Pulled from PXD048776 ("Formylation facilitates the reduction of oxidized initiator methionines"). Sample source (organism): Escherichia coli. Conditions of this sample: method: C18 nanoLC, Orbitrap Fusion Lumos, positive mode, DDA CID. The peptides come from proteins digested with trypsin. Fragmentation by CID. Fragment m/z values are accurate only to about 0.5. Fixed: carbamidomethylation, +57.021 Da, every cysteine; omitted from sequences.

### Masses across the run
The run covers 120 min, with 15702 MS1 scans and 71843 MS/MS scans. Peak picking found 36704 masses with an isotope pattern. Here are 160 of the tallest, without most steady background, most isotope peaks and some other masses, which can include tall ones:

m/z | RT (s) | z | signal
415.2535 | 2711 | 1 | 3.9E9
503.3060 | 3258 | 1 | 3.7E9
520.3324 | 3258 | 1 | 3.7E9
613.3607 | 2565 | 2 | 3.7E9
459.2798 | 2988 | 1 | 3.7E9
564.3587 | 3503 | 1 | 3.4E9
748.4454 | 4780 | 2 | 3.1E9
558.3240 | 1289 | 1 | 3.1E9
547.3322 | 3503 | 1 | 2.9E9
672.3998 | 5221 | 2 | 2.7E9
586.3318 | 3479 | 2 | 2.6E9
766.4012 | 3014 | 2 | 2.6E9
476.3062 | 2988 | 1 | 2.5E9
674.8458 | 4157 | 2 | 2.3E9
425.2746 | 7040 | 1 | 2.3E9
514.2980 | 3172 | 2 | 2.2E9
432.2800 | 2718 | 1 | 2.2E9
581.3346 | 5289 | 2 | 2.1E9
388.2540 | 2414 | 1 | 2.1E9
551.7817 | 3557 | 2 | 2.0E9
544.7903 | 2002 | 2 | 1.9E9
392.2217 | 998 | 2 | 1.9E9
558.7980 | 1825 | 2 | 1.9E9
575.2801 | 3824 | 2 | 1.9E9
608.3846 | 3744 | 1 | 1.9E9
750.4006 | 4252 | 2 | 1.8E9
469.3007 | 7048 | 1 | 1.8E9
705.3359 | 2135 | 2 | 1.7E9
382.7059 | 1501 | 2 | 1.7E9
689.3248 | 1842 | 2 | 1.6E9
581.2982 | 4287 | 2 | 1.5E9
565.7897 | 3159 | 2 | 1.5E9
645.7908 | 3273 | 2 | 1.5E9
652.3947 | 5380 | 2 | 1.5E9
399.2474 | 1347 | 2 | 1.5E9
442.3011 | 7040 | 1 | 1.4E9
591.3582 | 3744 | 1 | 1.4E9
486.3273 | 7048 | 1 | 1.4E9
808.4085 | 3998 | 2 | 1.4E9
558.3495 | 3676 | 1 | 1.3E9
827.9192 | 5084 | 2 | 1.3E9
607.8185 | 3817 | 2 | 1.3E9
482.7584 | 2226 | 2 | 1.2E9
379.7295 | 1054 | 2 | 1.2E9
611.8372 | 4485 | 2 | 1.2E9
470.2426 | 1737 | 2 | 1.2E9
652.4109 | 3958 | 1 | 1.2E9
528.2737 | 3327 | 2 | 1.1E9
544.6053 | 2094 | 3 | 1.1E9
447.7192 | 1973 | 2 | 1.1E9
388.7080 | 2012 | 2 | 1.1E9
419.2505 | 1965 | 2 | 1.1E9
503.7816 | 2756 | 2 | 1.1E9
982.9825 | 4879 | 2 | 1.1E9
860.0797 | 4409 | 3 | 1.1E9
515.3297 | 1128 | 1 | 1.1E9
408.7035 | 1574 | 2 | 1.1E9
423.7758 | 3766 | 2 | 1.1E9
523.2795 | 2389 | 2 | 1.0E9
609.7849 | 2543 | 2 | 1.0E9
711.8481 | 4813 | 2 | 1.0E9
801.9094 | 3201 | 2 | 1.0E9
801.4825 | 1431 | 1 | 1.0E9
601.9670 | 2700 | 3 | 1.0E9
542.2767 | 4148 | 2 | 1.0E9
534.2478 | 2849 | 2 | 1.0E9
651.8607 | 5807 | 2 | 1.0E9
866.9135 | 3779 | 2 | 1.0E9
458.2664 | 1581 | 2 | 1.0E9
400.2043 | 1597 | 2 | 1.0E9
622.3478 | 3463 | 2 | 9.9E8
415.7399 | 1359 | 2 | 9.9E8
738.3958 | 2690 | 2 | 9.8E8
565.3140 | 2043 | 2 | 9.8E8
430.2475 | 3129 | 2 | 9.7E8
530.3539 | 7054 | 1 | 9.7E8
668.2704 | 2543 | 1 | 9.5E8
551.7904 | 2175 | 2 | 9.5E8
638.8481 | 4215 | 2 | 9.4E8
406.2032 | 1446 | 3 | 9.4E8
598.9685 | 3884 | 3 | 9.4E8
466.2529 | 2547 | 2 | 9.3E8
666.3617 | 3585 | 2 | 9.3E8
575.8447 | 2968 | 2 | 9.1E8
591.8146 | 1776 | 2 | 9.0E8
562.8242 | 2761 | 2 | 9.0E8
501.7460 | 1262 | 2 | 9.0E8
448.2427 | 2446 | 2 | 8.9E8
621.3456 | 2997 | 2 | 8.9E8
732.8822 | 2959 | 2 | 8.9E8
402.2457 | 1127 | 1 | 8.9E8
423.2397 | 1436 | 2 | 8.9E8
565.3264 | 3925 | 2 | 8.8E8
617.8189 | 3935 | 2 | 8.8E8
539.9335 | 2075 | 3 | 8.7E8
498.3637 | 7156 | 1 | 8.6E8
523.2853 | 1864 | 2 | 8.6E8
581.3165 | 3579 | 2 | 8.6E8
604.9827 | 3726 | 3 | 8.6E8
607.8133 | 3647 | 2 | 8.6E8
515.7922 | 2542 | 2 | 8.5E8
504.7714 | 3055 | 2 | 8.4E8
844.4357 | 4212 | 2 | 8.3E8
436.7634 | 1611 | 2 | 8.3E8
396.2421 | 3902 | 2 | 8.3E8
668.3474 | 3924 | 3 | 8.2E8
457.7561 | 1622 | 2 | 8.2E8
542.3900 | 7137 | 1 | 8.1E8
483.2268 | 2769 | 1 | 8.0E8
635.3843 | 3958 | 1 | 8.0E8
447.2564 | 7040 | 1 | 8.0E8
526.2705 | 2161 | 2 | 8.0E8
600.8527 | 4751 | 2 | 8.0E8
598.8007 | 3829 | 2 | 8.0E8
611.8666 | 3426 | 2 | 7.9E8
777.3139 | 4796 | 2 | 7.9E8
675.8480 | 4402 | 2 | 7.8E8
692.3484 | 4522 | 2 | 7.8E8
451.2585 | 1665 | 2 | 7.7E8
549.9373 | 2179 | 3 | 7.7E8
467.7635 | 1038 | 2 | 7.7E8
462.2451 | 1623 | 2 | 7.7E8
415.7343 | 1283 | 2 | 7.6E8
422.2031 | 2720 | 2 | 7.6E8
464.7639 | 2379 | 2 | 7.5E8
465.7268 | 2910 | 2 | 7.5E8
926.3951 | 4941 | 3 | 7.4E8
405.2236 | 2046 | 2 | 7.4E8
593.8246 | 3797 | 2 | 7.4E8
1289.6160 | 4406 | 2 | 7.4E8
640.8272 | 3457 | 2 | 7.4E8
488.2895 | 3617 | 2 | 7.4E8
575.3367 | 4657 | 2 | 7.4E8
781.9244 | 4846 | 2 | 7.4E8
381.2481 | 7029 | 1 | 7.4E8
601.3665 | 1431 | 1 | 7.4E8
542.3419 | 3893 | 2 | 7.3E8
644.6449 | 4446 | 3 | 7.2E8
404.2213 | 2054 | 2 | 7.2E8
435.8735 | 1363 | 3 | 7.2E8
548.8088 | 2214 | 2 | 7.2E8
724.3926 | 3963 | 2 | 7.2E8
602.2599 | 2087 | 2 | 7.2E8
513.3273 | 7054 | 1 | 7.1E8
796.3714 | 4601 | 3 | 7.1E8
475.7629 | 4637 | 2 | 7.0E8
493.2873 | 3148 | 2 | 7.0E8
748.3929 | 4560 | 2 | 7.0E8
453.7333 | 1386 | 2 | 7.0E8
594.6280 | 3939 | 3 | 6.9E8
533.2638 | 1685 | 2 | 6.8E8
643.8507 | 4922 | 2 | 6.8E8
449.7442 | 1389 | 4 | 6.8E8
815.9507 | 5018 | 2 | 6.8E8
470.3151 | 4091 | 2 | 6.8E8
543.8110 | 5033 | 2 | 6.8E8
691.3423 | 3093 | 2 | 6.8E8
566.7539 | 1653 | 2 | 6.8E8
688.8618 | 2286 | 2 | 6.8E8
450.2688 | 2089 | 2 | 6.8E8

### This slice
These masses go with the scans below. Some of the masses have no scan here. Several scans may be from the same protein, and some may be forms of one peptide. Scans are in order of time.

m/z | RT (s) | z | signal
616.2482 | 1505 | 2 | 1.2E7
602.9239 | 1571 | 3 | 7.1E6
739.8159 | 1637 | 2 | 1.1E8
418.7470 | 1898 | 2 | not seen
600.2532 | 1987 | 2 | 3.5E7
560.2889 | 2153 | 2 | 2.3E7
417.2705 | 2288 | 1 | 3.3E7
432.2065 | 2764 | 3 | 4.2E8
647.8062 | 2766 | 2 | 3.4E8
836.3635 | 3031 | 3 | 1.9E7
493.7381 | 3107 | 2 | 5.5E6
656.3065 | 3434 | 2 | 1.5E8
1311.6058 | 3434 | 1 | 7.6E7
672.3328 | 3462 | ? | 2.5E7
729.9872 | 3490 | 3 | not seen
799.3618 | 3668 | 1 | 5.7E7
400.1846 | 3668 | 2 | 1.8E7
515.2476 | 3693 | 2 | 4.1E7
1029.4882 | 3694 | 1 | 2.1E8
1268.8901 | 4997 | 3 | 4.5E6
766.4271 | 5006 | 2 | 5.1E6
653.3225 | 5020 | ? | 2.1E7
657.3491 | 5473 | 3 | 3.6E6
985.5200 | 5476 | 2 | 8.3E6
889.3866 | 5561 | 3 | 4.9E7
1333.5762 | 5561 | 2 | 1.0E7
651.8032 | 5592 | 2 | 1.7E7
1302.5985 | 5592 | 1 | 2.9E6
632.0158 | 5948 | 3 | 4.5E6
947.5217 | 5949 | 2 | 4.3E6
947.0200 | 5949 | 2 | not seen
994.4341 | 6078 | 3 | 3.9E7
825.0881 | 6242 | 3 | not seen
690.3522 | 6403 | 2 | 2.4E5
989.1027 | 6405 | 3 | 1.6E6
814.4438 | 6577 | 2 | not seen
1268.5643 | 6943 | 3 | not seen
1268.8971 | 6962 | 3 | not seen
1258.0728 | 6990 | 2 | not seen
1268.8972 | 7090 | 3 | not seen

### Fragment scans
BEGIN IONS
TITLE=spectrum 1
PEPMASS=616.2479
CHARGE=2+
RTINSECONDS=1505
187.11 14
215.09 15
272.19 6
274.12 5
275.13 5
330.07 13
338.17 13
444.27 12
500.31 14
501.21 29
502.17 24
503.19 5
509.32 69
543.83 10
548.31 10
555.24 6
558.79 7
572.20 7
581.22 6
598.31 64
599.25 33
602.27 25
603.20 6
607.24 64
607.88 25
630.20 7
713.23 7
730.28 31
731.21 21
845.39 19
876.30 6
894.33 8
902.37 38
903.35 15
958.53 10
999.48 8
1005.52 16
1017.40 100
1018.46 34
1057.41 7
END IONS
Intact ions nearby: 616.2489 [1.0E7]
Fragment assignments: y2+ +M(diox)R at 338.17, y3+ +Y at 501.21, y4+ +T at 602.27, y5+ +Q at 730.28, y6+ +D at 845.39, y7+ +G at 902.37, y8+ +D at 1017.40, y8++ at 509.32, y9++ +V at 558.79, b2+ +DV at 215.09, b3+ +D at 330.07, b6+ +GDQ at 630.20, b8+ +TY at 894.33, b9+ +M(diox) at 1057.41, y8-H2O+ at 999.48, y8-H2O++ at 500.31, b8-H2O+ at 876.30, a2+ at 187.11, parent-H2O++ at 607.24, y4+ 13C at 603.20, y7+ 13C at 903.35, y8+ 13C at 1018.46
Rank 1: DVDGDQTYM(diox)R (90%)

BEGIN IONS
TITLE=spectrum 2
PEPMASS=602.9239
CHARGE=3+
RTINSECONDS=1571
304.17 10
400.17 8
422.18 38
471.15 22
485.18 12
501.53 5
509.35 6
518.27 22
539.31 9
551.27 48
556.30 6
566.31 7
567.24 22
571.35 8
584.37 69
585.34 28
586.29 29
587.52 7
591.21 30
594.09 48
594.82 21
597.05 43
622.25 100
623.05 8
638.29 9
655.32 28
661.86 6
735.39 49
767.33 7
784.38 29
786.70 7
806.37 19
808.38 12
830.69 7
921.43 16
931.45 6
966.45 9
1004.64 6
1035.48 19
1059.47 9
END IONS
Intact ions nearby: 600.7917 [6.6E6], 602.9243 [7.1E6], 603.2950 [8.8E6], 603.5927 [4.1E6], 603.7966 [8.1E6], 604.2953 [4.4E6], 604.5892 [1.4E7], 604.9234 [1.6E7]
Fragment assignments: y3+ +YM(ox)R at 485.18, y4+ +T at 586.29, y8++ at 501.53, y13++ at 786.70, y14++ +S at 830.69, b7+ at 806.37, b8+ +D at 921.43, b12++ at 661.86, y2-H2O+ at 304.17, parent-H2O+++ at 597.05
Rank 1: FSDNKDVDGDQTYM(ox)R (65%) / something unlisted (35%)

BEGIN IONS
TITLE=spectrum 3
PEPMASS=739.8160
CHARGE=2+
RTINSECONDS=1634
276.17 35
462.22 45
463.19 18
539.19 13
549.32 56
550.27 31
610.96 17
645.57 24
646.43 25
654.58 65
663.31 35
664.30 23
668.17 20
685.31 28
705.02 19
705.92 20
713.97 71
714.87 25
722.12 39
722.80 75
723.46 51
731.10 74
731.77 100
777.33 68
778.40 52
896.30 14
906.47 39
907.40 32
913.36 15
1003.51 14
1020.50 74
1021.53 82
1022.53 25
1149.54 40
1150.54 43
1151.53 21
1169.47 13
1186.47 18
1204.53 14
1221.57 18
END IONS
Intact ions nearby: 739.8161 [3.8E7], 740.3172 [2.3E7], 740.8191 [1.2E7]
Fragment assignments: y2+ +TR at 276.17, y3+ +W at 462.22, y4+ +S at 549.32, y5+ +N at 663.31, y6+ +N at 777.33, y7+ +E at 906.47, y8+ +N at 1020.50, y9+ +E at 1149.54, y10++ +A at 610.96, y11++ +S at 654.58, y8-NH3+ at 1003.51, b7-NH3+ at 685.31, b9-NH3+ at 913.36, b11-NH3+ at 1186.47, parent-H2O++ at 731.10, y3+ 13C at 463.19
Rank 1: GNSAENENNSWTR (99%)

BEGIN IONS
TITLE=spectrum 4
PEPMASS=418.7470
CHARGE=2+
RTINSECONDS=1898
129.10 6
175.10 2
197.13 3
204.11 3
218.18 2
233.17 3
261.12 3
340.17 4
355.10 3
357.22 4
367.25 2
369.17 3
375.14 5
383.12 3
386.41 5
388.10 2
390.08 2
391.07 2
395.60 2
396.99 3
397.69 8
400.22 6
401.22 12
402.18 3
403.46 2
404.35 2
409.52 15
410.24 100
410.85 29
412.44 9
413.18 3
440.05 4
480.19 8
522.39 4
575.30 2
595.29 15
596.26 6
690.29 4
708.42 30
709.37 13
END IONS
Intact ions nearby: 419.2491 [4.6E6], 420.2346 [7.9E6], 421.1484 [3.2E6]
Fragment assignments: y2+ +GK at 204.11, y3+ +Y at 367.25, y4+ +L at 480.19, y5+ +D at 595.29, y6+ +L at 708.42, b3+ +KLD at 357.22, y1-H2O+ at 129.10, b3-NH3+ at 340.17, parent-H2O++ at 409.52, y5+ 13C at 596.26, y6+ 13C at 709.37
Rank 1: KLDLYGK (99%)

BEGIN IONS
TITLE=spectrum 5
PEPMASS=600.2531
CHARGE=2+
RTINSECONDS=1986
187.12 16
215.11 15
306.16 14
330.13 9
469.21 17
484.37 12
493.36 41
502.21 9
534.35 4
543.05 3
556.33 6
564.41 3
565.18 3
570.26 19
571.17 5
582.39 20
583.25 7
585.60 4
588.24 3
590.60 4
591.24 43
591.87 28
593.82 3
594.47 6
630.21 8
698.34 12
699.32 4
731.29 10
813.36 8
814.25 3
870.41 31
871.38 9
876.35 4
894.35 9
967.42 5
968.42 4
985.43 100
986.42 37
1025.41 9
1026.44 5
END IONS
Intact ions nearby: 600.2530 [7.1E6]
Against scan 1, the neutral mass is about 31.99 Da lighter. Recurring here: that scan's b2+, b3+, b6+ and b8+. Moved by the same mass: scan 1's b9+ to 1025.41, y2+ to 306.16, y3+ to 469.21, y4+ to 570.26, y5+ to 698.34.
Fragment assignments: y2+ +MR at 306.16, y3+ +Y at 469.21, y4+ +T at 570.26, y5+ +Q at 698.34, y6+ +D at 813.36, y7+ +G at 870.41, y8+ +D at 985.43, y8++ at 493.36, b2+ +DV at 215.11, b3+ +D at 330.13, b5+ +GD at 502.21, b6+ +Q at 630.21, b7+ +T at 731.29, b8+ +Y at 894.35, b9+ +M at 1025.41, y8-H2O+ at 967.42, b8-H2O+ at 876.35, a2+ at 187.12, parent-H2O++ at 591.24, y4+ 13C at 571.17, y5+ 13C at 699.32, y6+ 13C at 814.25, y7+ 13C at 871.38, y8+ 13C at 986.42, b9+ 13C at 1026.44
Rank 1: DVDGDQTYMR (99%)

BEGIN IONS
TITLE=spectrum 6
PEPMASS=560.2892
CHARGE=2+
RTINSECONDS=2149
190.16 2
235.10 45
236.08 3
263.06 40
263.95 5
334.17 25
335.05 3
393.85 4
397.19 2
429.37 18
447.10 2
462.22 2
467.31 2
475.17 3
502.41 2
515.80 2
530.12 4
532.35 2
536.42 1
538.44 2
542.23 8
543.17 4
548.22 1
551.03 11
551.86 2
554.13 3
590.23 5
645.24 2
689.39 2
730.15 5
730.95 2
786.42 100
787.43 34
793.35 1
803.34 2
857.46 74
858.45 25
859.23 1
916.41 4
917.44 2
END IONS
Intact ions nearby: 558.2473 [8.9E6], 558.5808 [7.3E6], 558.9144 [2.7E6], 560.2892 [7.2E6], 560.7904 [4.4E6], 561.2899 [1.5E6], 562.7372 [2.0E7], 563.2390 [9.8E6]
Fragment assignments: y5+ at 475.17, y6+ +D at 590.23, y8+ +PV at 786.42, y8++ at 393.85, y9+ +A at 857.46, y9++ at 429.37, b2+ +M(diox)V at 263.06, b3+ +A at 334.17, b5+ +PV at 530.12, b6+ +D at 645.24, b8+ +GT at 803.34, b9+ +I at 916.41, a2+ at 235.10, parent-H2O++ at 551.03, y8+ 13C at 787.43, y9+ 13C at 858.45, b9+ 13C at 917.44
Rank 1: M(diox)VAPVDGTIGK (90%)

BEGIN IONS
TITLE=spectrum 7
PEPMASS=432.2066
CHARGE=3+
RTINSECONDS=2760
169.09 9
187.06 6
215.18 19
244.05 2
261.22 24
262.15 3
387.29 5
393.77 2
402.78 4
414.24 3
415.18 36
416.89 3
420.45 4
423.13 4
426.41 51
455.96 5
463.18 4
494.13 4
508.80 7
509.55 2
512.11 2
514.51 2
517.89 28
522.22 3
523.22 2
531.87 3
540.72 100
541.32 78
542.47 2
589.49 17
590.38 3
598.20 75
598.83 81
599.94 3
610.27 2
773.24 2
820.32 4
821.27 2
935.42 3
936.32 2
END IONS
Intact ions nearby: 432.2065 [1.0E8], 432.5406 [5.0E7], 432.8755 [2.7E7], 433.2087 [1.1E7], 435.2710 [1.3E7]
Fragment assignments: y2+ +NK at 261.22, y4+ +SD at 463.18, y5+ +F at 610.27, y6+ +Y at 773.24, y6++ at 387.29, y7++ +H at 455.96, y9++ +GL at 540.72, y10++ +D at 598.20, b2+ +VD at 215.18, b5+ +GLH at 522.22, b7++ +YF at 416.89, b9++ +SD at 517.89, y9-H2O++ at 531.87, y10-H2O++ at 589.49, b9-H2O++ at 508.80, a2+ at 187.06, parent-H2O+++ at 426.41
Rank 1: VDGLHYFSDNK (99%)

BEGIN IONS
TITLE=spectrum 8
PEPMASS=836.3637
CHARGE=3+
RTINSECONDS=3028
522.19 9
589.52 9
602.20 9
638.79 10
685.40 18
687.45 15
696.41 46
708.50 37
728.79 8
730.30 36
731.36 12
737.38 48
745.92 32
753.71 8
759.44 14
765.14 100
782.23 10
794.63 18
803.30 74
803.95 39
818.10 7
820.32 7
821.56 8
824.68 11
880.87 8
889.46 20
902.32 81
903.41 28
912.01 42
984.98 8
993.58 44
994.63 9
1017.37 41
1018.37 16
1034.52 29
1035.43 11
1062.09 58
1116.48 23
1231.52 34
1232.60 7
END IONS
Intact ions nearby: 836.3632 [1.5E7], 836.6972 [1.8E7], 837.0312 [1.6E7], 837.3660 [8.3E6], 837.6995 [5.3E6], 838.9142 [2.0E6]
Relative to scan 1, this peptide measures about 1275.59 Da heavier. Recurring here: that scan's y4+, y5+, y7+ and y8+.
Fragment assignments: y4+ at 602.20, y5+ +Q at 730.30, y7+ +GD at 902.32, y8+ +D at 1017.37, y9+ +V at 1116.48, y10+ +D at 1231.52, y12++ +NK at 737.38, y15++ +FSD at 912.01, y16++ +Y at 993.58, y17++ +H at 1062.09, y17+++ at 708.50, y19+++ +GL at 765.14, b5+ at 522.19, b6+ +Y at 685.40, b9+ +FSD at 1034.52, b11++ +NK at 638.79, b12++ +D at 696.41, b13++ +V at 745.92, b14++ +D at 803.30, b16++ +GD at 889.46, b12-H2O++ at 687.45, b14-H2O++ or y13++ at 794.63, y5+ 13C at 731.36, y7+ 13C at 903.41, y8+ 13C at 1018.37, b9+ 13C at 1035.43, y10+ 13C at 1232.60
Rank 1: VDGLHYFSDNKDVDGDQTYM(diox)R (85%) / something unlisted (15%)

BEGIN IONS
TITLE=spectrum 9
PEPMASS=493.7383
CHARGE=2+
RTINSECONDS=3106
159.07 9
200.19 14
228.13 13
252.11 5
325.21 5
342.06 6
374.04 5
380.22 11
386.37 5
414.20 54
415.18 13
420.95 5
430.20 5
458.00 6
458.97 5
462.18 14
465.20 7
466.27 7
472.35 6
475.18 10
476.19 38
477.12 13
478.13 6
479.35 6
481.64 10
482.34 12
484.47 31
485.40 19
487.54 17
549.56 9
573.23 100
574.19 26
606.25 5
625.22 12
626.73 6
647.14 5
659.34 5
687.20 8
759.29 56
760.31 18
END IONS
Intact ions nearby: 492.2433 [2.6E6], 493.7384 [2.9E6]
Fragment assignments: y4+ at 476.19, y5+ +P at 573.23, y6+ +W at 759.29, y6++ at 380.22, b2+ +NL at 228.13, b3+ +W at 414.20, a2+ at 200.19, parent-H2O++ at 484.47, W immonium at 159.07, b3+ 13C at 415.18, y4+ 13C at 477.12, y5+ 13C at 574.19, y6+ 13C at 760.31
Rank 1: NLWPDADR (95%)

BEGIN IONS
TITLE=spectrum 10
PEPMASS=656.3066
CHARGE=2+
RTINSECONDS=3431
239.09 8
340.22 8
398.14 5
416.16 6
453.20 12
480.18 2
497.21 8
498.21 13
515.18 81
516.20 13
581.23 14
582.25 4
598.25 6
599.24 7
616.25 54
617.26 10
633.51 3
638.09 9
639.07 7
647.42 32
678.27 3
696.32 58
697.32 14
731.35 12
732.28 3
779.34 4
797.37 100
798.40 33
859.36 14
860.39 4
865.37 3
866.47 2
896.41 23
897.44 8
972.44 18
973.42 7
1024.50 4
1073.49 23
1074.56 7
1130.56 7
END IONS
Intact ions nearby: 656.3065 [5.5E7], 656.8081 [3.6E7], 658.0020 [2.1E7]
Fragment assignments: y2+ +GY at 239.09, y3+ +T at 340.22, y4+ +L at 453.20, y5+ +Q at 581.23, y6+ +D at 696.32, y7+ +T at 797.37, y8+ +V at 896.41, y9+ +Q at 1024.50, b4+ at 416.16, b5+ +V at 515.18, b6+ +T at 616.25, b7+ +D at 731.35, b8+ +Q at 859.36, b9+ +L at 972.44, b10+ +T at 1073.49, b11+ +G at 1130.56, y6-H2O+ at 678.27, y7-H2O+ at 779.34, b4-H2O+ at 398.14, b5-H2O+ at 497.21, b5-NH3+ at 498.21, b6-H2O+ at 598.25, b6-NH3+ at 599.24, parent-H2O++ at 647.42, b5+ 13C at 516.20, y5+ 13C at 582.25, b6+ 13C at 617.26, y6+ 13C at 697.32, b7+ 13C at 732.28, y7+ 13C at 798.40, b8+ 13C at 860.39, y8+ 13C at 897.44, b9+ 13C at 973.42, b10+ 13C at 1074.56
Rank 1: GETQVTDQLTGY (99%)

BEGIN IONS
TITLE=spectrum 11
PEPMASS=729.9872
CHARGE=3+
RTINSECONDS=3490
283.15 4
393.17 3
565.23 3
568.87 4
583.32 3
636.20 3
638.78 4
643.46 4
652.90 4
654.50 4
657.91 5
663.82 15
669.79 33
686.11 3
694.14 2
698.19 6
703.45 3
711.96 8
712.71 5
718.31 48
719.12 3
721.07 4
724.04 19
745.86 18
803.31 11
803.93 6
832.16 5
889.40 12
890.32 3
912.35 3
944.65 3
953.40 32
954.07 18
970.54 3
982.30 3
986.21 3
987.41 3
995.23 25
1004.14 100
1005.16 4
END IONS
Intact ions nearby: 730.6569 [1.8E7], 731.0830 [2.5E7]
Compared with scan 8, this peptide measures about 319.13 Da lighter. Recurring here: scan 8's b11++, b13++, b14++ and b16++. Shifted by that mass: scan 8's y4+ to 283.15 (y2+ here), y7+ to 583.32 (y5+ here), y8+ to 698.19 (y6+ here), y10+ to 912.35 (y8+ here).
Fragment assignments: y2+ +TY at 283.15, y5+ +GDQ at 583.32, y6+ +D at 698.19, y8+ +DV at 912.35, b11++ at 638.78, b13++ +DV at 745.86, b14++ +D at 803.31, b16++ +GD at 889.40, b17++ +Q at 953.40, b18++ +T at 1004.14, y3-H2O+ at 393.17, y5-H2O+ at 565.23, b18-H2O+++ at 663.82, b18+++ or y12-H2O++ at 669.79, b18-H2O++ or b18-NH3++ at 995.23, parent-H2O+++ at 724.04
Rank 1: VDGLHYFSDNKDVDGDQTY (90%)

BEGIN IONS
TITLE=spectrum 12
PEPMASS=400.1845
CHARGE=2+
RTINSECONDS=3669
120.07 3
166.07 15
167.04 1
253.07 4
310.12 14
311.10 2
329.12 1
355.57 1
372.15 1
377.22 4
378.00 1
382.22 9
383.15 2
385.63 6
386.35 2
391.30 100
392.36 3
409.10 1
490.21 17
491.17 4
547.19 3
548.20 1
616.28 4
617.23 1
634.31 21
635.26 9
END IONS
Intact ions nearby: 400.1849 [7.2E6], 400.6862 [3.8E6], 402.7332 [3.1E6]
Fragment assignments: y1+ +F at 166.07, y2+ +S at 253.07, y3+ +G at 310.12, b4+ at 490.21, b5+ +G at 547.19, b6+ +S at 634.31, b6-H2O+ at 616.28, parent-H2O++ at 391.30, b4+ 13C at 491.17, b5+ 13C at 548.20
Rank 1: FQDVGSF (98%)

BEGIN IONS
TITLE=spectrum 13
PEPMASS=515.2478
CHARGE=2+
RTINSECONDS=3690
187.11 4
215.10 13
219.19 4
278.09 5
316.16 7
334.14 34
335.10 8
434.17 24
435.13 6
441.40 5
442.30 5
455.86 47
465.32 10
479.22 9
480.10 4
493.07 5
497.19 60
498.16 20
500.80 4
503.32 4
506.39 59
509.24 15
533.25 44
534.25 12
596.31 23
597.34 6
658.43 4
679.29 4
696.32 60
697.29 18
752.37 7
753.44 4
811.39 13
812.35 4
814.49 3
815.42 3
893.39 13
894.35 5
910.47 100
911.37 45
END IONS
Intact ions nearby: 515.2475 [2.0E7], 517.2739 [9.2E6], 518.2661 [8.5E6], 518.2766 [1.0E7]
Fragment assignments: y2+ +VT at 219.19, y3+ +D at 334.14, y4+ +Y at 497.19, y5+ +V at 596.31, y7+ +GV at 752.37, b2+ +NY at 278.09, b3+ +G at 335.10, b4+ +V at 434.17, b5+ +V at 533.25, b6+ +Y at 696.32, b7+ +D at 811.39, b8+ +V at 910.47, y3-H2O+ at 316.16, y4-H2O+ at 479.22, b6-NH3+ at 679.29, b8-NH3+ at 893.39, parent-H2O++ at 506.39, b4+ 13C at 435.13, y4-H2O+ 13C at 480.10, y4+ 13C at 498.16, b5+ 13C at 534.25, y5+ 13C at 597.34, b6+ 13C at 697.29, y7+ 13C at 753.44, b7+ 13C at 812.35, b8-NH3+ 13C at 894.35, b8+ 13C at 911.37
Rank 1: NYGVVYDVT (99%)

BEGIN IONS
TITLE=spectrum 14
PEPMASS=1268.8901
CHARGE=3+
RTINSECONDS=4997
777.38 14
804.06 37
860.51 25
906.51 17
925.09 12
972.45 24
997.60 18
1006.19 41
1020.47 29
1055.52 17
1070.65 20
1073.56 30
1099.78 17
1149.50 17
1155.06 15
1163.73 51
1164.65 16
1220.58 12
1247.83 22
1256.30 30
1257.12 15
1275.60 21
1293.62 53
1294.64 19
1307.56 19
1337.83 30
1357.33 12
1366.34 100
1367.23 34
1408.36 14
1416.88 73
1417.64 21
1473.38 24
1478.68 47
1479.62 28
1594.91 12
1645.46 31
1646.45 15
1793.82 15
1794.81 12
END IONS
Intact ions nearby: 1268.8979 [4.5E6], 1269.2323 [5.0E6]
Fragment assignments: y6+ at 777.38, y7+ +E at 906.51, y8+ +N at 1020.47, y9+ +E at 1149.50, y10+ +A at 1220.58, y11+ +S at 1307.56, y13+ +GN(deam) at 1479.62, y16++ +QIQ at 925.09, y17++ +Y at 1006.19, y23++ at 1366.34, y24++ +T at 1416.88, y28++ at 1645.46, b9+ at 972.45, b10+ +T at 1073.56, b12+ +GY at 1293.62, b14+ +GQ at 1478.68, b16+ +WE at 1793.82, b19++ +YQI at 1099.78, b20++ +Q at 1163.73, y17-H2O++ at 997.60, y24-H2O++ at 1408.36, b10-H2O+ at 1055.52, b12-H2O+ at 1275.60, b12+ 13C at 1294.64, b16+ 13C at 1794.81
Rank 1: GETQVTDQLTGYGQWEYQIQGN(deam)SAENENNSWTR (45%) / GETQVTDQLTGYGQ(deam)WEYQIQGNSAENENNSWTR (30%) / GETQVTDQLTGYGQWEYQ(deam)IQGNSAENENNSWTR (15%)

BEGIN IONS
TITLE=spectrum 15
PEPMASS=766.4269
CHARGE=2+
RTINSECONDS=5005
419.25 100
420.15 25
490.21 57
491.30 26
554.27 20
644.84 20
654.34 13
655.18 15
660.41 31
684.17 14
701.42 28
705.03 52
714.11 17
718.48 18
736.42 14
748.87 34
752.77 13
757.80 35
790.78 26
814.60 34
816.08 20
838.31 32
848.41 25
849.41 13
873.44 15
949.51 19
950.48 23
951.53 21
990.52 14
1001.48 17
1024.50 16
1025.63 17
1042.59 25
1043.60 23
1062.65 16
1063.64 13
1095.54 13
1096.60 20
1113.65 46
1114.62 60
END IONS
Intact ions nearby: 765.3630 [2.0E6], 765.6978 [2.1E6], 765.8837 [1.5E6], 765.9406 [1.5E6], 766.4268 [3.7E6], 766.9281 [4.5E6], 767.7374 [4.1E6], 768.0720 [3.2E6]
Fragment assignments: y3+ +PFR at 419.25, y4+ +A at 490.21, y6+ +GL at 660.41, y8+ +ST at 848.41, y9+ +T at 949.51, y10+ +L at 1062.65, b10+ at 1042.59, b11+ +A at 1113.65, b10-H2O+ at 1024.50, b10-NH3+ at 1025.63, b11-H2O+ at 1095.54, b11-NH3+ at 1096.60, parent-H2O++ at 757.80, y3+ 13C at 420.15, y8+ 13C at 849.41, y10+ 13C at 1063.64
Rank 1: INELLTSTGLAPFR (90%)

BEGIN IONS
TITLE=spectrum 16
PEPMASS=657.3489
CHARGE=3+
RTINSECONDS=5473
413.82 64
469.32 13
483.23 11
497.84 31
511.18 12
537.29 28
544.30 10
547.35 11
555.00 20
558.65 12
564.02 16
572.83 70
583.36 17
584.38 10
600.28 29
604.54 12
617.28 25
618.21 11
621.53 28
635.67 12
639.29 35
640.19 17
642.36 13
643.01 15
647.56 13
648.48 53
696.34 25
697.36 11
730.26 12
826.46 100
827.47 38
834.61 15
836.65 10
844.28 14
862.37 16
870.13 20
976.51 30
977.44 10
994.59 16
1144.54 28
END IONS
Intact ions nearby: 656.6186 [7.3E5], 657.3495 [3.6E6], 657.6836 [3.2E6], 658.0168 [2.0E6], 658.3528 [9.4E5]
Fragment assignments: y8+ at 826.46, y8++ at 413.82, y10+ +PA at 994.59, y10++ at 497.84, y11++ +N at 555.00, y16++ at 836.65, b5+ at 547.35, b8+ +DSL at 862.37, b10++ +NP at 537.29, b11+ +A at 1144.54, b11++ at 572.83, b12++ +P at 621.53, b16++ at 834.61, b17++ +A at 870.13, y5-H2O+ at 469.32, b9+ or y10-H2O+ at 976.51, y8+ 13C at 827.47
Rank 1: AQVFTDSLNPAPLEALAGR (90%)

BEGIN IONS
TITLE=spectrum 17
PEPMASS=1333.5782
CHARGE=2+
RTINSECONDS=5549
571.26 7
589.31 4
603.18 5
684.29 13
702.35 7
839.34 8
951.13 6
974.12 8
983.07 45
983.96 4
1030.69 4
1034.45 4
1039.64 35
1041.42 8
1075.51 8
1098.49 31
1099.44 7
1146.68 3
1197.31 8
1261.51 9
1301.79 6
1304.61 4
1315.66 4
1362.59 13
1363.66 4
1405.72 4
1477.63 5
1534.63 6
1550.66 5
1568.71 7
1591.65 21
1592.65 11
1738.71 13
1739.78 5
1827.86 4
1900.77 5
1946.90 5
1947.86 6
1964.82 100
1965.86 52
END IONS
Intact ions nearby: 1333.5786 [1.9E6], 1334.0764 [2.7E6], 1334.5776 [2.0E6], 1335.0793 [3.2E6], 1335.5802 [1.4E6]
Fragment assignments: y6+ at 839.34, y8+ +SD at 1041.42, y9+ +G at 1098.49, y10+ +Y at 1261.51, y11+ +T at 1362.59, y12+ +D at 1477.63, y13+ +G at 1534.63, y14+ +G at 1591.65, y15+ +F at 1738.71, y17+ +PE at 1964.82, y17++ at 983.07, y18++ +L at 1039.64, y20++ +DV at 1146.68, y21++ +T at 1197.31, b5+ at 589.31, b6+ +L at 702.35, b9+ +PEF at 1075.51, b12+ +GGD at 1304.61, b13+ +T at 1405.72, b14+ +Y at 1568.71, b17+ +GSD at 1827.86, y17-H2O+ at 1946.90, b5-H2O+ at 571.26, b6-H2O+ at 684.29, b14-H2O+ at 1550.66, y9+ 13C at 1099.44, y11+ 13C at 1363.66, y14+ 13C at 1592.65, y15+ 13C at 1739.78, y17+ 13C at 1965.86
Rank 1: SWTDVLPEFGGDTYGSDNFM(ox)QQR (99%)

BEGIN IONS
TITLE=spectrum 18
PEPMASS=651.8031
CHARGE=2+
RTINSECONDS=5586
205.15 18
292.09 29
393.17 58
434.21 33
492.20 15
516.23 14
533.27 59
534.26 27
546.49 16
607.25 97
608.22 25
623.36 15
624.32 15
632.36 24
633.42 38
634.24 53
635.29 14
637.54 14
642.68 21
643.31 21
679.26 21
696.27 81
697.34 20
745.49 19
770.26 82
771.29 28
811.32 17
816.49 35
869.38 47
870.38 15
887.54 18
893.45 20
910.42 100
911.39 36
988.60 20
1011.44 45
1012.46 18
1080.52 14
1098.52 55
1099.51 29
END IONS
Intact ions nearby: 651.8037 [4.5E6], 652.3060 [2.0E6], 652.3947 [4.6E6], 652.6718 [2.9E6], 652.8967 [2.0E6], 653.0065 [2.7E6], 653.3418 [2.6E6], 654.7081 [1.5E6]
Against scan 13, the neutral mass is about 273.11 Da heavier. Shared peaks include scan 13's b4+, b5+, b6+, b7+ and b8+. Moved by the same mass: scan 13's y2+ to 492.20 (y4+ here), y3+ to 607.25 (y5+ here), y4+ to 770.26 (y6+ here), y5+ to 869.38 (y7+ here).
Fragment assignments: y1+ +W at 205.15, y2+ +S at 292.09, y3+ +T at 393.17, y4+ +V at 492.20, y5+ +D at 607.25, y6+ +Y at 770.26, y7+ +V at 869.38, b4+ at 434.21, b5+ +V at 533.27, b6+ +Y at 696.27, b7+ +D at 811.32, b8+ +V at 910.42, b9+ +T at 1011.44, b10+ +S at 1098.52, b5-NH3+ at 516.23, b6-NH3+ at 679.26, b8-NH3+ at 893.45, b10-H2O+ at 1080.52, parent-H2O++ at 642.68, b5+ 13C at 534.26, y5+ 13C at 608.22, b6+ 13C at 697.34, y6+ 13C at 771.29, y7+ 13C at 870.38, b8+ 13C at 911.39, b9+ 13C at 1012.46, b10+ 13C at 1099.51
Rank 1: NYGVVYDVTSW (99%)

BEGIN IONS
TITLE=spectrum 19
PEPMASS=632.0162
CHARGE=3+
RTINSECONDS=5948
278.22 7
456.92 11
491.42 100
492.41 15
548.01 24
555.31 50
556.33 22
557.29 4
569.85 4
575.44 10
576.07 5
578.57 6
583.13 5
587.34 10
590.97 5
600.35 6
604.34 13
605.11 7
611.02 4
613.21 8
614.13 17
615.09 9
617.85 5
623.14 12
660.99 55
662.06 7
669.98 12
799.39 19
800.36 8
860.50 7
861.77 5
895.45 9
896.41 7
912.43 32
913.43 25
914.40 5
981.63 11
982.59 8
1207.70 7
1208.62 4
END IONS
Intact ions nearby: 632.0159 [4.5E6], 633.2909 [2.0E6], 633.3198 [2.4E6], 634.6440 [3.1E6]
Fragment assignments: y5+ at 555.31, y5++ at 278.22, y9+ at 981.63, y9++ at 491.42, y10++ +L at 548.01, y11+ +I at 1207.70, b7+ at 799.39, b8+ +L at 912.43, b8++ at 456.92, b10++ +PE at 569.85, b11++ +S at 613.21, b12++ +L at 669.98, b8-NH3+ at 895.45, b12-H2O++ at 660.99, y11++ or b11-H2O++ at 604.34, y5+ 13C at 556.33, b7+ 13C at 800.36, b8-NH3+ 13C at 896.41, y9+ 13C at 982.59, y11+ 13C at 1208.62
Rank 1: LNDVEDILPESLPLGIR with an M+1 precursor (90%)

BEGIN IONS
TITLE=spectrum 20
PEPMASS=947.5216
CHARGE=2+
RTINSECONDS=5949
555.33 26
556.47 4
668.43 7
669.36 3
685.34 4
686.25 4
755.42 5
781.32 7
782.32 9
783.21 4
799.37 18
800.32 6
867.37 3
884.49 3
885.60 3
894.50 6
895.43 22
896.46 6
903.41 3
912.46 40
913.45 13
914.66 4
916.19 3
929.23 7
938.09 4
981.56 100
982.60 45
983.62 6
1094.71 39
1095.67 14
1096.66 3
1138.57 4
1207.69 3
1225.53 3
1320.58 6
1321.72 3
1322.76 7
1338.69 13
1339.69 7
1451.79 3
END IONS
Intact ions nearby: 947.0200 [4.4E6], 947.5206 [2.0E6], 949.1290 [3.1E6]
Fragment assignments: y5+ at 555.33, y6+ +L at 668.43, y7+ +S at 755.42, y9+ +PE at 981.56, y10+ +L at 1094.71, y11+ +I at 1207.69, y12+ +D at 1322.76, y13+ +E at 1451.79, b6+ at 686.25, b7+ +I at 799.37, b8+ +L at 912.46, b10+ +PE at 1138.57, b11+ +S at 1225.53, b12+ +L at 1338.69, b7-H2O+ at 781.32, b7-NH3+ at 782.32, b8-H2O+ at 894.50, b8-NH3+ at 895.43, b12-H2O+ at 1320.58, parent-H2O++ at 938.09, y5+ 13C at 556.47, b7-NH3+ 13C at 783.21, b7+ 13C at 800.32, b8-NH3+ 13C at 896.46, b8+ 13C at 913.45, y9+ 13C at 982.60, y10+ 13C at 1095.67, b12+ 13C at 1339.69
Rank 1: LNDVEDILPESLPLGIR with an M+1 precursor (99%)

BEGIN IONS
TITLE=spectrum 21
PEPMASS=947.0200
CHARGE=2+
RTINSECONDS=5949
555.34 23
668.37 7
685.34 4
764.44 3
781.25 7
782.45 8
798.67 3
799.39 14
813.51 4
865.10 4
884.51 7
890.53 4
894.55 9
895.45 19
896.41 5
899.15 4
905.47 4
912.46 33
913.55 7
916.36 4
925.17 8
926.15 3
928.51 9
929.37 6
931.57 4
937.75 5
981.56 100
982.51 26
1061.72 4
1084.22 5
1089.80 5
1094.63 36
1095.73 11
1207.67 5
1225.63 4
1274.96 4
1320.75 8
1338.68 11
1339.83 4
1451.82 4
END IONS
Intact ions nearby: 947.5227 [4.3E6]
Fragment assignments: y5+ at 555.34, y8+ +ESL at 884.51, y9+ +P at 981.56, y10+ +L at 1094.63, y13+ +EDI at 1451.82, y16++ +NDV at 890.53, b7+ at 799.39, b8+ +L at 912.46, b11+ +PES at 1225.63, b12+ +L at 1338.68, b7-H2O+ at 781.25, b7-NH3+ at 782.45, b8-H2O+ at 894.55, b8-NH3+ at 895.45, b12-H2O+ at 1320.75, b8-NH3+ 13C at 896.41, b8+ 13C at 913.55, y9+ 13C at 982.51, y10+ 13C at 1095.73, b12+ 13C at 1339.83
Rank 1: LNDVEDILPESLPLGIR (99%)

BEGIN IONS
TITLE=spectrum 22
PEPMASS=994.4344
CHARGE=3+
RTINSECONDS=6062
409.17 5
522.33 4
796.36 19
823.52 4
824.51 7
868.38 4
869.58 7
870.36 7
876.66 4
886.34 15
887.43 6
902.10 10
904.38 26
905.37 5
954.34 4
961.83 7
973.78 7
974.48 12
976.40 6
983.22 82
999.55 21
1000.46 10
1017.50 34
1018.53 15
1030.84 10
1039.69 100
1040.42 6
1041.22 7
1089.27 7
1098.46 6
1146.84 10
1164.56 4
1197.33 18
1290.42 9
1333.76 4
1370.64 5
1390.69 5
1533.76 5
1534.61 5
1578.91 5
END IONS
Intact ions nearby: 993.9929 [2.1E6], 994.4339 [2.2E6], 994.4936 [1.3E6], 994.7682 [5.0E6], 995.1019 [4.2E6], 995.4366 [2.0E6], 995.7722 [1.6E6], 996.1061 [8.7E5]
Compared with scan 17, the neutral mass is about 315.14 Da heavier. Shared peaks include scan 17's y9+, y13+, y17++, y18++, y20++ and y21++. Shifted by that mass: scan 17's b5+ to 904.38 (b8+ here), b6+ to 1017.50 (b9+ here), b9+ to 1390.69 (b12+ here).
Fragment assignments: y7+ at 954.34, y9+ +GS at 1098.46, y13+ at 1534.61, y14++ +G at 796.36, y17++ +PEF at 983.22, y18++ +L at 1039.69, y19++ +V at 1089.27, y20++ +D at 1146.84, y21++ +T at 1197.33, y22++ +W at 1290.42, y23++ +S at 1333.76, b8+ at 904.38, b9+ +L at 1017.50, b12+ +PEF at 1390.69, b8-H2O+ at 886.34, b9-H2O+ at 999.55, b18-H2O++ at 961.83, y18-H2O++ or y18-NH3++ at 1030.84, b8-H2O+ 13C at 887.43, b8+ 13C at 905.37, b9-H2O+ 13C at 1000.46, b9+ 13C at 1018.53
Rank 1: DVTSWTDVLPEFGGDTYGSDNFM(ox)QQR (99%)

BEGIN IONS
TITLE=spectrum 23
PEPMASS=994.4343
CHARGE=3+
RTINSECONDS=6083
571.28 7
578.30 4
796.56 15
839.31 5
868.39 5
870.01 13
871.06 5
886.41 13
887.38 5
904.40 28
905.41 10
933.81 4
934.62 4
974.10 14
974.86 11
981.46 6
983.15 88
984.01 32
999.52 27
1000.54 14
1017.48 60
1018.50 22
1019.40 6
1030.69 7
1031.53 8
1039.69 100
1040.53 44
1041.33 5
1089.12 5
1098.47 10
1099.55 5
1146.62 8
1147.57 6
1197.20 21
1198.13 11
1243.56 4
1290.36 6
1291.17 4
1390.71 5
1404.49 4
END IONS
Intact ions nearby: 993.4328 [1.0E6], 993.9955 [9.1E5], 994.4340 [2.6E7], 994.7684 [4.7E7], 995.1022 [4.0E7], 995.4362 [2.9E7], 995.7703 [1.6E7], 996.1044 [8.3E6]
Same precursor as scan 22 and at about the same time. Shared peaks include scan 22's y9+, y14++, y17++, y18++, y19++, y20++, y21++ and y22++.
Fragment assignments: y4+ at 578.30, y6+ +NF at 839.31, y9+ +GSD at 1098.47, y14++ at 796.56, y15++ +F at 870.01, y17++ +PE at 983.15, y18++ +L at 1039.69, y19++ +V at 1089.12, y20++ +D at 1146.62, y21++ +T at 1197.20, y22++ +W at 1290.36, b8+ at 904.40, b9+ +L at 1017.48, b12+ +PEF at 1390.71, y17-H2O++ at 974.10, b5-H2O+ at 571.28, b8-H2O+ at 886.41, b9-H2O+ at 999.52, b8-H2O+ 13C at 887.38, b8+ 13C at 905.41, b9-H2O+ 13C at 1000.54, b9+ 13C at 1018.50, y9+ 13C at 1099.55
Rank 1: DVTSWTDVLPEFGGDTYGSDNFM(ox)QQR (99%)

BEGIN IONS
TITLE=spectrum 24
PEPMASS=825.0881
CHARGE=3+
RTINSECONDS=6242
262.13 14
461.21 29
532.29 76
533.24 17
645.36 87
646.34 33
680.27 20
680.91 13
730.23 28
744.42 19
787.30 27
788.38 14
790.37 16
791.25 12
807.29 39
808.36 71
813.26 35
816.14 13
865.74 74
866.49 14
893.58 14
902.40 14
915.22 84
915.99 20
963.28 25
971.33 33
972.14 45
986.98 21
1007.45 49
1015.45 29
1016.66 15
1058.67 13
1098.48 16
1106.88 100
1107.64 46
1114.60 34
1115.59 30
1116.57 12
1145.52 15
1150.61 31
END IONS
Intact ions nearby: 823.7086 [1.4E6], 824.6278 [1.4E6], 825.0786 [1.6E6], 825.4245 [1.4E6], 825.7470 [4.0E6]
Fragment assignments: y7+ at 787.30, y14++ at 744.42, b12++ at 680.27, b18++ at 1015.45, y10-NH3+ or b20-H2O++ at 1098.48, y7+ 13C at 788.38
Rank 1: KQCQTLQVSVADAEQRGENALK (50%) / something unlisted (50%)

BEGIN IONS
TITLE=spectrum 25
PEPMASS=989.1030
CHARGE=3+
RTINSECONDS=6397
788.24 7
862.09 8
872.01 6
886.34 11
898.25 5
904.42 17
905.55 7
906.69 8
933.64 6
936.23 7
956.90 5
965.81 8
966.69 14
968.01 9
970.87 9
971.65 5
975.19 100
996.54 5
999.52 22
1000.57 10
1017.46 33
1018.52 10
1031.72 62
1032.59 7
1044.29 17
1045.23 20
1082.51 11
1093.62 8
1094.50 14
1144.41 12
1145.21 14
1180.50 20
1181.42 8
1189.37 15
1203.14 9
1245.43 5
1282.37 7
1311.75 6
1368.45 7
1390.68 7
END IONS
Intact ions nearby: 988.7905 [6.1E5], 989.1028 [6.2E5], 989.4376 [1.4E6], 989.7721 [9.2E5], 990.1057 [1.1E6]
Relative to scan 23, the neutral mass is about 15.99 Da lighter. Recurring here: that scan's b8+, b9+ and b12+. Moved by the same mass, divided by the ion's charge: that scan's y9+ to 1082.51, y15++ to 862.09, y17++ to 975.19, y18++ to 1031.72, y21++ to 1189.37.
Fragment assignments: y9+ at 1082.51, y10+ +Y at 1245.43, y15++ at 862.09, y17++ +PE at 975.19, y18++ +L at 1031.72, y21++ +TDV at 1189.37, y22++ +W at 1282.37, b8+ at 904.42, b9+ +L at 1017.46, b12+ +PEF at 1390.68, b18++ at 970.87, b8-H2O+ at 886.34, b9-H2O+ at 999.52, b17-H2O++ at 933.64, b8+ 13C at 905.55, b9-H2O+ 13C at 1000.57, b9+ 13C at 1018.52
Rank 1: DVTSWTDVLPEFGGDTYGSDNFMQQR (90%)

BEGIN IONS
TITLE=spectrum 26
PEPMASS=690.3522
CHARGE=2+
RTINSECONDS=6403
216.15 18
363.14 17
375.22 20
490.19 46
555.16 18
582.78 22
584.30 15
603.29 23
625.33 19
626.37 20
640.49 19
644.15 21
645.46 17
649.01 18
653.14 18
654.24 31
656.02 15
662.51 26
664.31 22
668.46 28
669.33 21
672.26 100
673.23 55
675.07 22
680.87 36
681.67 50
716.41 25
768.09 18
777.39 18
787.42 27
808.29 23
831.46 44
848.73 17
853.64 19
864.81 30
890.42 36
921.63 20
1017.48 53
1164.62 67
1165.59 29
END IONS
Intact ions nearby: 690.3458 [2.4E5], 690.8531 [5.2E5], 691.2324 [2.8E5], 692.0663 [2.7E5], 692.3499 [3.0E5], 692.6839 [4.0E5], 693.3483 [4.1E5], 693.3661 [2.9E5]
Fragment assignments: y3+ +SIR at 375.22, y4+ +D at 490.19, y5+ +I at 603.29, y6+ +L at 716.41, y7+ +D at 831.46, y8+ +W at 1017.48, y9+ +F at 1164.62, y9++ at 582.78, b2+ +SQ at 216.15, b3+ +F at 363.14, b5+ +WD at 664.31, b6+ +L at 777.39, b7+ +I at 890.42, parent-H2O++ at 681.67, y9+ 13C at 1165.59
Rank 1: SQFWDLIDSIR (99%)

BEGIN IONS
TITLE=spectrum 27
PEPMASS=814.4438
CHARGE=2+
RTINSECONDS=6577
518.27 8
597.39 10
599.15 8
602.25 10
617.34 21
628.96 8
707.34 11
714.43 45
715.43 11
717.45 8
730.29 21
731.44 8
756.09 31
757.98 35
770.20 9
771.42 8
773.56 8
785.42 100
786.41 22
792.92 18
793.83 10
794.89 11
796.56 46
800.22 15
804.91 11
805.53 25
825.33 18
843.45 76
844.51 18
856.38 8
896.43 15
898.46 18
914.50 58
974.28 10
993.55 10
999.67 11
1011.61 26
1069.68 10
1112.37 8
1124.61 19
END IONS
Fragment assignments: y7+ at 714.43, y8+ +A at 785.42, y9+ +I at 898.46, y10+ +I at 1011.61, b7+ at 730.29, b8+ +I at 843.45, b9+ +A at 914.50, b11+ +PL at 1124.61, b6-H2O+ at 599.15, b9-H2O+ at 896.43, y6+ or b6+ at 617.34, b10-H2O+ or y10-H2O+ at 993.55, parent-H2O++ at 805.53, y7+ 13C at 715.43, b7+ 13C at 731.44, y8+ 13C at 786.41, b8+ 13C at 844.51
Rank 1: DTGTIEIIAPLSGEIV (90%)

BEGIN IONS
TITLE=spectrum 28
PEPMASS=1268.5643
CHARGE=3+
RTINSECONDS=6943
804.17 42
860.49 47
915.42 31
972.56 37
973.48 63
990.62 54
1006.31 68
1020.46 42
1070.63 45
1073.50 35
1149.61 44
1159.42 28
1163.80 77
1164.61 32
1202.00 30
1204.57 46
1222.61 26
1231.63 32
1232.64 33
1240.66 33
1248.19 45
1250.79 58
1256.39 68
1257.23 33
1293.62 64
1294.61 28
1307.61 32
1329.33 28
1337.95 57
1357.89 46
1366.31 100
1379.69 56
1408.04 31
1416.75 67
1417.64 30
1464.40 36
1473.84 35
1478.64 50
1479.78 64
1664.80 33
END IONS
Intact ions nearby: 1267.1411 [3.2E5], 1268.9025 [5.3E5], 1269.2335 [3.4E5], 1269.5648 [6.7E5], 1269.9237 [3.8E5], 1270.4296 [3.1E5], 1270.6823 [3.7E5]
Fragment assignments: y8+ at 1020.46, y9+ +E at 1149.61, y11+ +SA at 1307.61, y17++ at 1006.31, y18++ +E at 1070.63, y21++ +GQW at 1256.39, y22++ +Y at 1337.95, y23++ +G at 1366.31, y24++ +T at 1416.75, b9+ at 972.56, b10+ +T at 1073.50, b12+ +GY at 1293.62, b15+ +GQW at 1664.80, y22-NH3++ at 1329.33, b20++ or y19++ at 1163.80, y13+ or b14+ at 1478.64, b12+ 13C at 1294.61
Rank 1: GETQVTDQLTGYGQWEYQIQGNSAENENNSWTR (90%)

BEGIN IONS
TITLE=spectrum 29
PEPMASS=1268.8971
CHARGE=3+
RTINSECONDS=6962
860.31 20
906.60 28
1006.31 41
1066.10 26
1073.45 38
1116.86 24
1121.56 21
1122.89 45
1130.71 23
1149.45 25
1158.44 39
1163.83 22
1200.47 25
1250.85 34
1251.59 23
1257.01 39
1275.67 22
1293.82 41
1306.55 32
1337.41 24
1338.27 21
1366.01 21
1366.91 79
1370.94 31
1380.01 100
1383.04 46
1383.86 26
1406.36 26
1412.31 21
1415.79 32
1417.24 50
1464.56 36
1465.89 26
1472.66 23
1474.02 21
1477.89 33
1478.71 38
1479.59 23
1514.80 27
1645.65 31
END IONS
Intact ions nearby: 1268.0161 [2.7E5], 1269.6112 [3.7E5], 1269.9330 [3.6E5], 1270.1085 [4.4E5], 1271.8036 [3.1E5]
Fragment assignments: y7+ at 906.60, y9+ +EN at 1149.45, y17++ at 1006.31, y21++ at 1257.01, y23++ +GY at 1366.91, y24++ +T at 1417.24, y25++ +L at 1474.02, y28++ +TDQ at 1645.65, b10+ at 1073.45, b11+ +G at 1130.71, b14+ +YGQ at 1478.71, b27++ at 1514.80, b12-H2O+ at 1275.67, b20++ or y19++ at 1163.83
Rank 1: GETQVTDQLTGYGQWEYQIQGN(deam)SAENENNSWTR (35%) / GETQVTDQLTGYGQWEYQ(deam)IQGNSAENENNSWTR (20%) / GETQVTDQLTGYGQ(deam)WEYQIQGNSAENENNSWTR (15%) / GETQVTDQLTGYGQWEYQIQGNSAENENNSWTR with an M+1 precursor (10%) / something unlisted (20%)

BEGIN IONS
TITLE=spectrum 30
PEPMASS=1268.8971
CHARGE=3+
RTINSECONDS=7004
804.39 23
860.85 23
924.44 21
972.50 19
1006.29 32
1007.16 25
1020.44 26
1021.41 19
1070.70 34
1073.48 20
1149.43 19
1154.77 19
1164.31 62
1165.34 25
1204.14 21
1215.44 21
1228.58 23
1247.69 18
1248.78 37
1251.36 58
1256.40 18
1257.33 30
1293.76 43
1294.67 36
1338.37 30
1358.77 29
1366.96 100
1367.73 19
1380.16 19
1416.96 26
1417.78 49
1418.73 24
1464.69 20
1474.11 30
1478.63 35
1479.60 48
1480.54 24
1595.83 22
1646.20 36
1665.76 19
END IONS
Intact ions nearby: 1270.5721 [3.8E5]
Compared with scan 28, the neutral mass is about 1.00 Da heavier. The peaks in common include scan 28's b10+, y8+, y9+, y17++, y18++, y21++, y22++ and y24++.
Fragment assignments: y8+ at 1020.44, y9+ +E at 1149.43, y13+ at 1479.60, y14++ +Q at 804.39, y15++ +I at 860.85, y17++ +YQ at 1006.29, y18++ +E at 1070.70, y19++ +W at 1164.31, y21++ +GQ at 1256.40, y22++ +Y at 1338.37, y23++ +G at 1366.96, y24++ +T at 1416.96, y25++ +L at 1474.11, y28++ +TDQ at 1646.20, b9+ at 972.50, b10+ +T at 1073.48, b14+ at 1478.63, y21-H2O++ at 1247.69, y25-H2O++ at 1464.69, b20-H2O++ at 1154.77, y8+ 13C at 1021.41, y13+ 13C at 1480.54
Rank 1: GETQVTDQLTGYGQWEYQIQGN(deam)SAENENNSWTR (60%) / GETQVTDQLTGYGQWEYQIQGNSAEN(deam)ENNSWTR (10%) / GETQVTDQLTGYGQWEYQIQGNSAENEN(deam)NSWTR (10%) / GETQVTDQLTGYGQWEYQIQGNSAENENN(deam)SWTR (10%)

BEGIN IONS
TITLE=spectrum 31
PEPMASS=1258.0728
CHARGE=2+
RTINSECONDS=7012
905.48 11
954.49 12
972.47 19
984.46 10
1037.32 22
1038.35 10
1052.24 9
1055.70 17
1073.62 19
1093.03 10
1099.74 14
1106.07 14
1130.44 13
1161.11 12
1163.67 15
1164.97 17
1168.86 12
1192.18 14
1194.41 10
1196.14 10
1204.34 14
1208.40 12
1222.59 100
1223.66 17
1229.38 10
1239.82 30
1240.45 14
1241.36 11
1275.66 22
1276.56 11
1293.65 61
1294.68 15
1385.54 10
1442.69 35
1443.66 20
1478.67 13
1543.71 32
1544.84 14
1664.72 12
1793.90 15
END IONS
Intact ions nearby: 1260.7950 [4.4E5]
Compared with scan 10, the neutral mass is about 1203.53 Da heavier. The peaks in common include scan 10's b9+, b10+ and b11+. Shifted by that mass: scan 10's y2+ to 1442.69 (y12+ here), y3+ to 1543.71 (y13+ here).
Fragment assignments: y10+ at 1222.59, y11+ +Y at 1385.54, y12+ +G at 1442.69, y13+ +T at 1543.71, b9+ at 972.47, b10+ +T at 1073.62, b11+ +G at 1130.44, b12+ +Y at 1293.65, b14+ +GQ at 1478.67, b15+ +W at 1664.72, b16+ +E at 1793.90, b9-H2O+ at 954.49, b12-H2O+ at 1275.66, y10+ 13C at 1223.66, b12+ 13C at 1294.68, y12+ 13C at 1443.66, y13+ 13C at 1544.84
Rank 1: GETQVTDQLTGYGQWEYQIQGN (90%)

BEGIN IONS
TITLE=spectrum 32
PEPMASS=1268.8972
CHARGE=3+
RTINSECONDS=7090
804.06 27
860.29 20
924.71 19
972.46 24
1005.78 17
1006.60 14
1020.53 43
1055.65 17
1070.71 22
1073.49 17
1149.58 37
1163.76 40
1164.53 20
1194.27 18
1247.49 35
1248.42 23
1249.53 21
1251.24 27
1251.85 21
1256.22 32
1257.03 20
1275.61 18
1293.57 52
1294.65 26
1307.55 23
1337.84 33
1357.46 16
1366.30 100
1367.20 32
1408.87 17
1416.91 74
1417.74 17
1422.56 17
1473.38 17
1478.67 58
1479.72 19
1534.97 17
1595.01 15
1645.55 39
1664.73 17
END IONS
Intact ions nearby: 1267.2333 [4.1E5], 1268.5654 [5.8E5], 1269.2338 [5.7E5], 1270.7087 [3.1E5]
Fragment assignments: y8+ at 1020.53, y9+ +E at 1149.58, y11+ +SA at 1307.55, y14++ +QGN at 804.06, y15++ +I at 860.29, y16++ +Q at 924.71, y17++ +Y at 1005.78, y18++ +E at 1070.71, y21++ +GQW at 1256.22, y22++ +Y at 1337.84, y23++ +G at 1366.30, y24++ +T at 1416.91, y25++ +L at 1473.38, y27++ +DQ at 1595.01, y28++ +T at 1645.55, b9+ at 972.46, b10+ +T at 1073.49, b12+ +GY at 1293.57, b15+ +GQW at 1664.73, b12-H2O+ at 1275.61, b20++ or y19++ at 1163.76, y13+ or b14+ at 1478.67, b12+ 13C at 1294.65
Rank 1: GETQVTDQLTGYGQWEYQIQGNSAENENNSWTR with an M+1 precursor (80%) / GETQVTDQLTGYGQWEYQIQGN(deam)SAENENNSWTR (5%) / something unlisted (15%)

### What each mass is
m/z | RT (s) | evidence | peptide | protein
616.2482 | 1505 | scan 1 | DVDGDQTYM(diox)R | ompC
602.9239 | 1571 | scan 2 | FSDNKDVDGDQTYM(ox)R (uncertain) | ompC, if the peptide is right
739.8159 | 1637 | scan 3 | GNSAENENNSWTR | ompC
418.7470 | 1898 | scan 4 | KLDLYGK | ompC (or a close relative)
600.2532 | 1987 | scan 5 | DVDGDQTYMR | ompC
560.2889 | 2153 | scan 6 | M(diox)VAPVDGTIGK | crr
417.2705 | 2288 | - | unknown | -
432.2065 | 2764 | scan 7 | VDGLHYFSDNK | ompC
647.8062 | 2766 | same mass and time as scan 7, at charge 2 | VDGLHYFSDNK | ompC
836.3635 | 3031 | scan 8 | VDGLHYFSDNKDVDGDQTYM(diox)R | ompC
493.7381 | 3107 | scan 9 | NLWPDADR | darP
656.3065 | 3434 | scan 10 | GETQVTDQLTGY | ompC
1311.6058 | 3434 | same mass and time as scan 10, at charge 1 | GETQVTDQLTGY | ompC
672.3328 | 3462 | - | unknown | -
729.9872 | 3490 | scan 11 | VDGLHYFSDNKDVDGDQTY | ompC
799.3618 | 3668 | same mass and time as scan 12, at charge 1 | FQDVGSF | ompC
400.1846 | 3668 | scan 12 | FQDVGSF | ompC
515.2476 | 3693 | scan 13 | NYGVVYDVT | ompC
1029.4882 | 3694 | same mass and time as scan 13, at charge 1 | NYGVVYDVT | ompC
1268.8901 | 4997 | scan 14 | GETQVTDQLTGYGQWEYQIQGN(deam)SAENENNSWTR (site uncertain) | ompC
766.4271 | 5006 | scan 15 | INELLTSTGLAPFR | rbbA
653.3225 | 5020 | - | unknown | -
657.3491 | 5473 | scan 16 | AQVFTDSLNPAPLEALAGR | lplA
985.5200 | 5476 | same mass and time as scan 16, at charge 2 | AQVFTDSLNPAPLEALAGR | lplA
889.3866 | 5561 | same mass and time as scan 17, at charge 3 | SWTDVLPEFGGDTYGSDNFM(ox)QQR | ompC
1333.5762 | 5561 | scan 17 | SWTDVLPEFGGDTYGSDNFM(ox)QQR | ompC
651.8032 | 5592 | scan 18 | NYGVVYDVTSW | ompC
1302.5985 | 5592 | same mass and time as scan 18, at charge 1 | NYGVVYDVTSW | ompC
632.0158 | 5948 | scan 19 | LNDVEDILPESLPLGIR with an M+1 precursor | rbbA
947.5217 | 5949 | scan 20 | LNDVEDILPESLPLGIR with an M+1 precursor | rbbA
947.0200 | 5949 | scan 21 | LNDVEDILPESLPLGIR | rbbA
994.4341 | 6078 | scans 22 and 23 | DVTSWTDVLPEFGGDTYGSDNFM(ox)QQR | ompC
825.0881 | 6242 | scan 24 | KQCQTLQVSVADAEQRGENALK (uncertain) | -
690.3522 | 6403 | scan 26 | SQFWDLIDSIR | rbbA
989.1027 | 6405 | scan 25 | DVTSWTDVLPEFGGDTYGSDNFMQQR | ompC
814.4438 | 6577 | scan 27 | DTGTIEIIAPLSGEIV | crr
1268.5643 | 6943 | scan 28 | GETQVTDQLTGYGQWEYQIQGNSAENENNSWTR | ompC
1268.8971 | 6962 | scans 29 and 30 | GETQVTDQLTGYGQWEYQIQGN(deam)SAENENNSWTR (site uncertain) | ompC
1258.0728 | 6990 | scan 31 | GETQVTDQLTGYGQWEYQIQGN | ompC
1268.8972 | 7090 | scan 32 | GETQVTDQLTGYGQWEYQIQGNSAENENNSWTR with an M+1 precursor (modification uncertain) | ompC

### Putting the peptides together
- Scans 1, 3, 4, 5, 7, 8, 10, 11, 12, 13, 14, 17, 18, 22, 23, 25, 28, 30, 31 and 32: 14 peptides of Outer membrane porin C (ompC, P06996). These scans cover residues 31-58, 63-95, 103-109 and 114-145 of its 367 residues. 1 of the peptides could also come from a close relative. Scans 2 and 29 may belong here too.
- Scans 6 and 27: 2 peptides of PTS system glucose-specific EIIA component (crr, P69783). These scans cover residues 17-32 and 60-70 of its 169 residues.
- Scans 15, 19, 20, 21 and 26: 3 peptides of Ribosome-associated ATPase (rbbA, P37624). These scans cover residues 128-141, 184-194 and 397-413 of its 911 residues.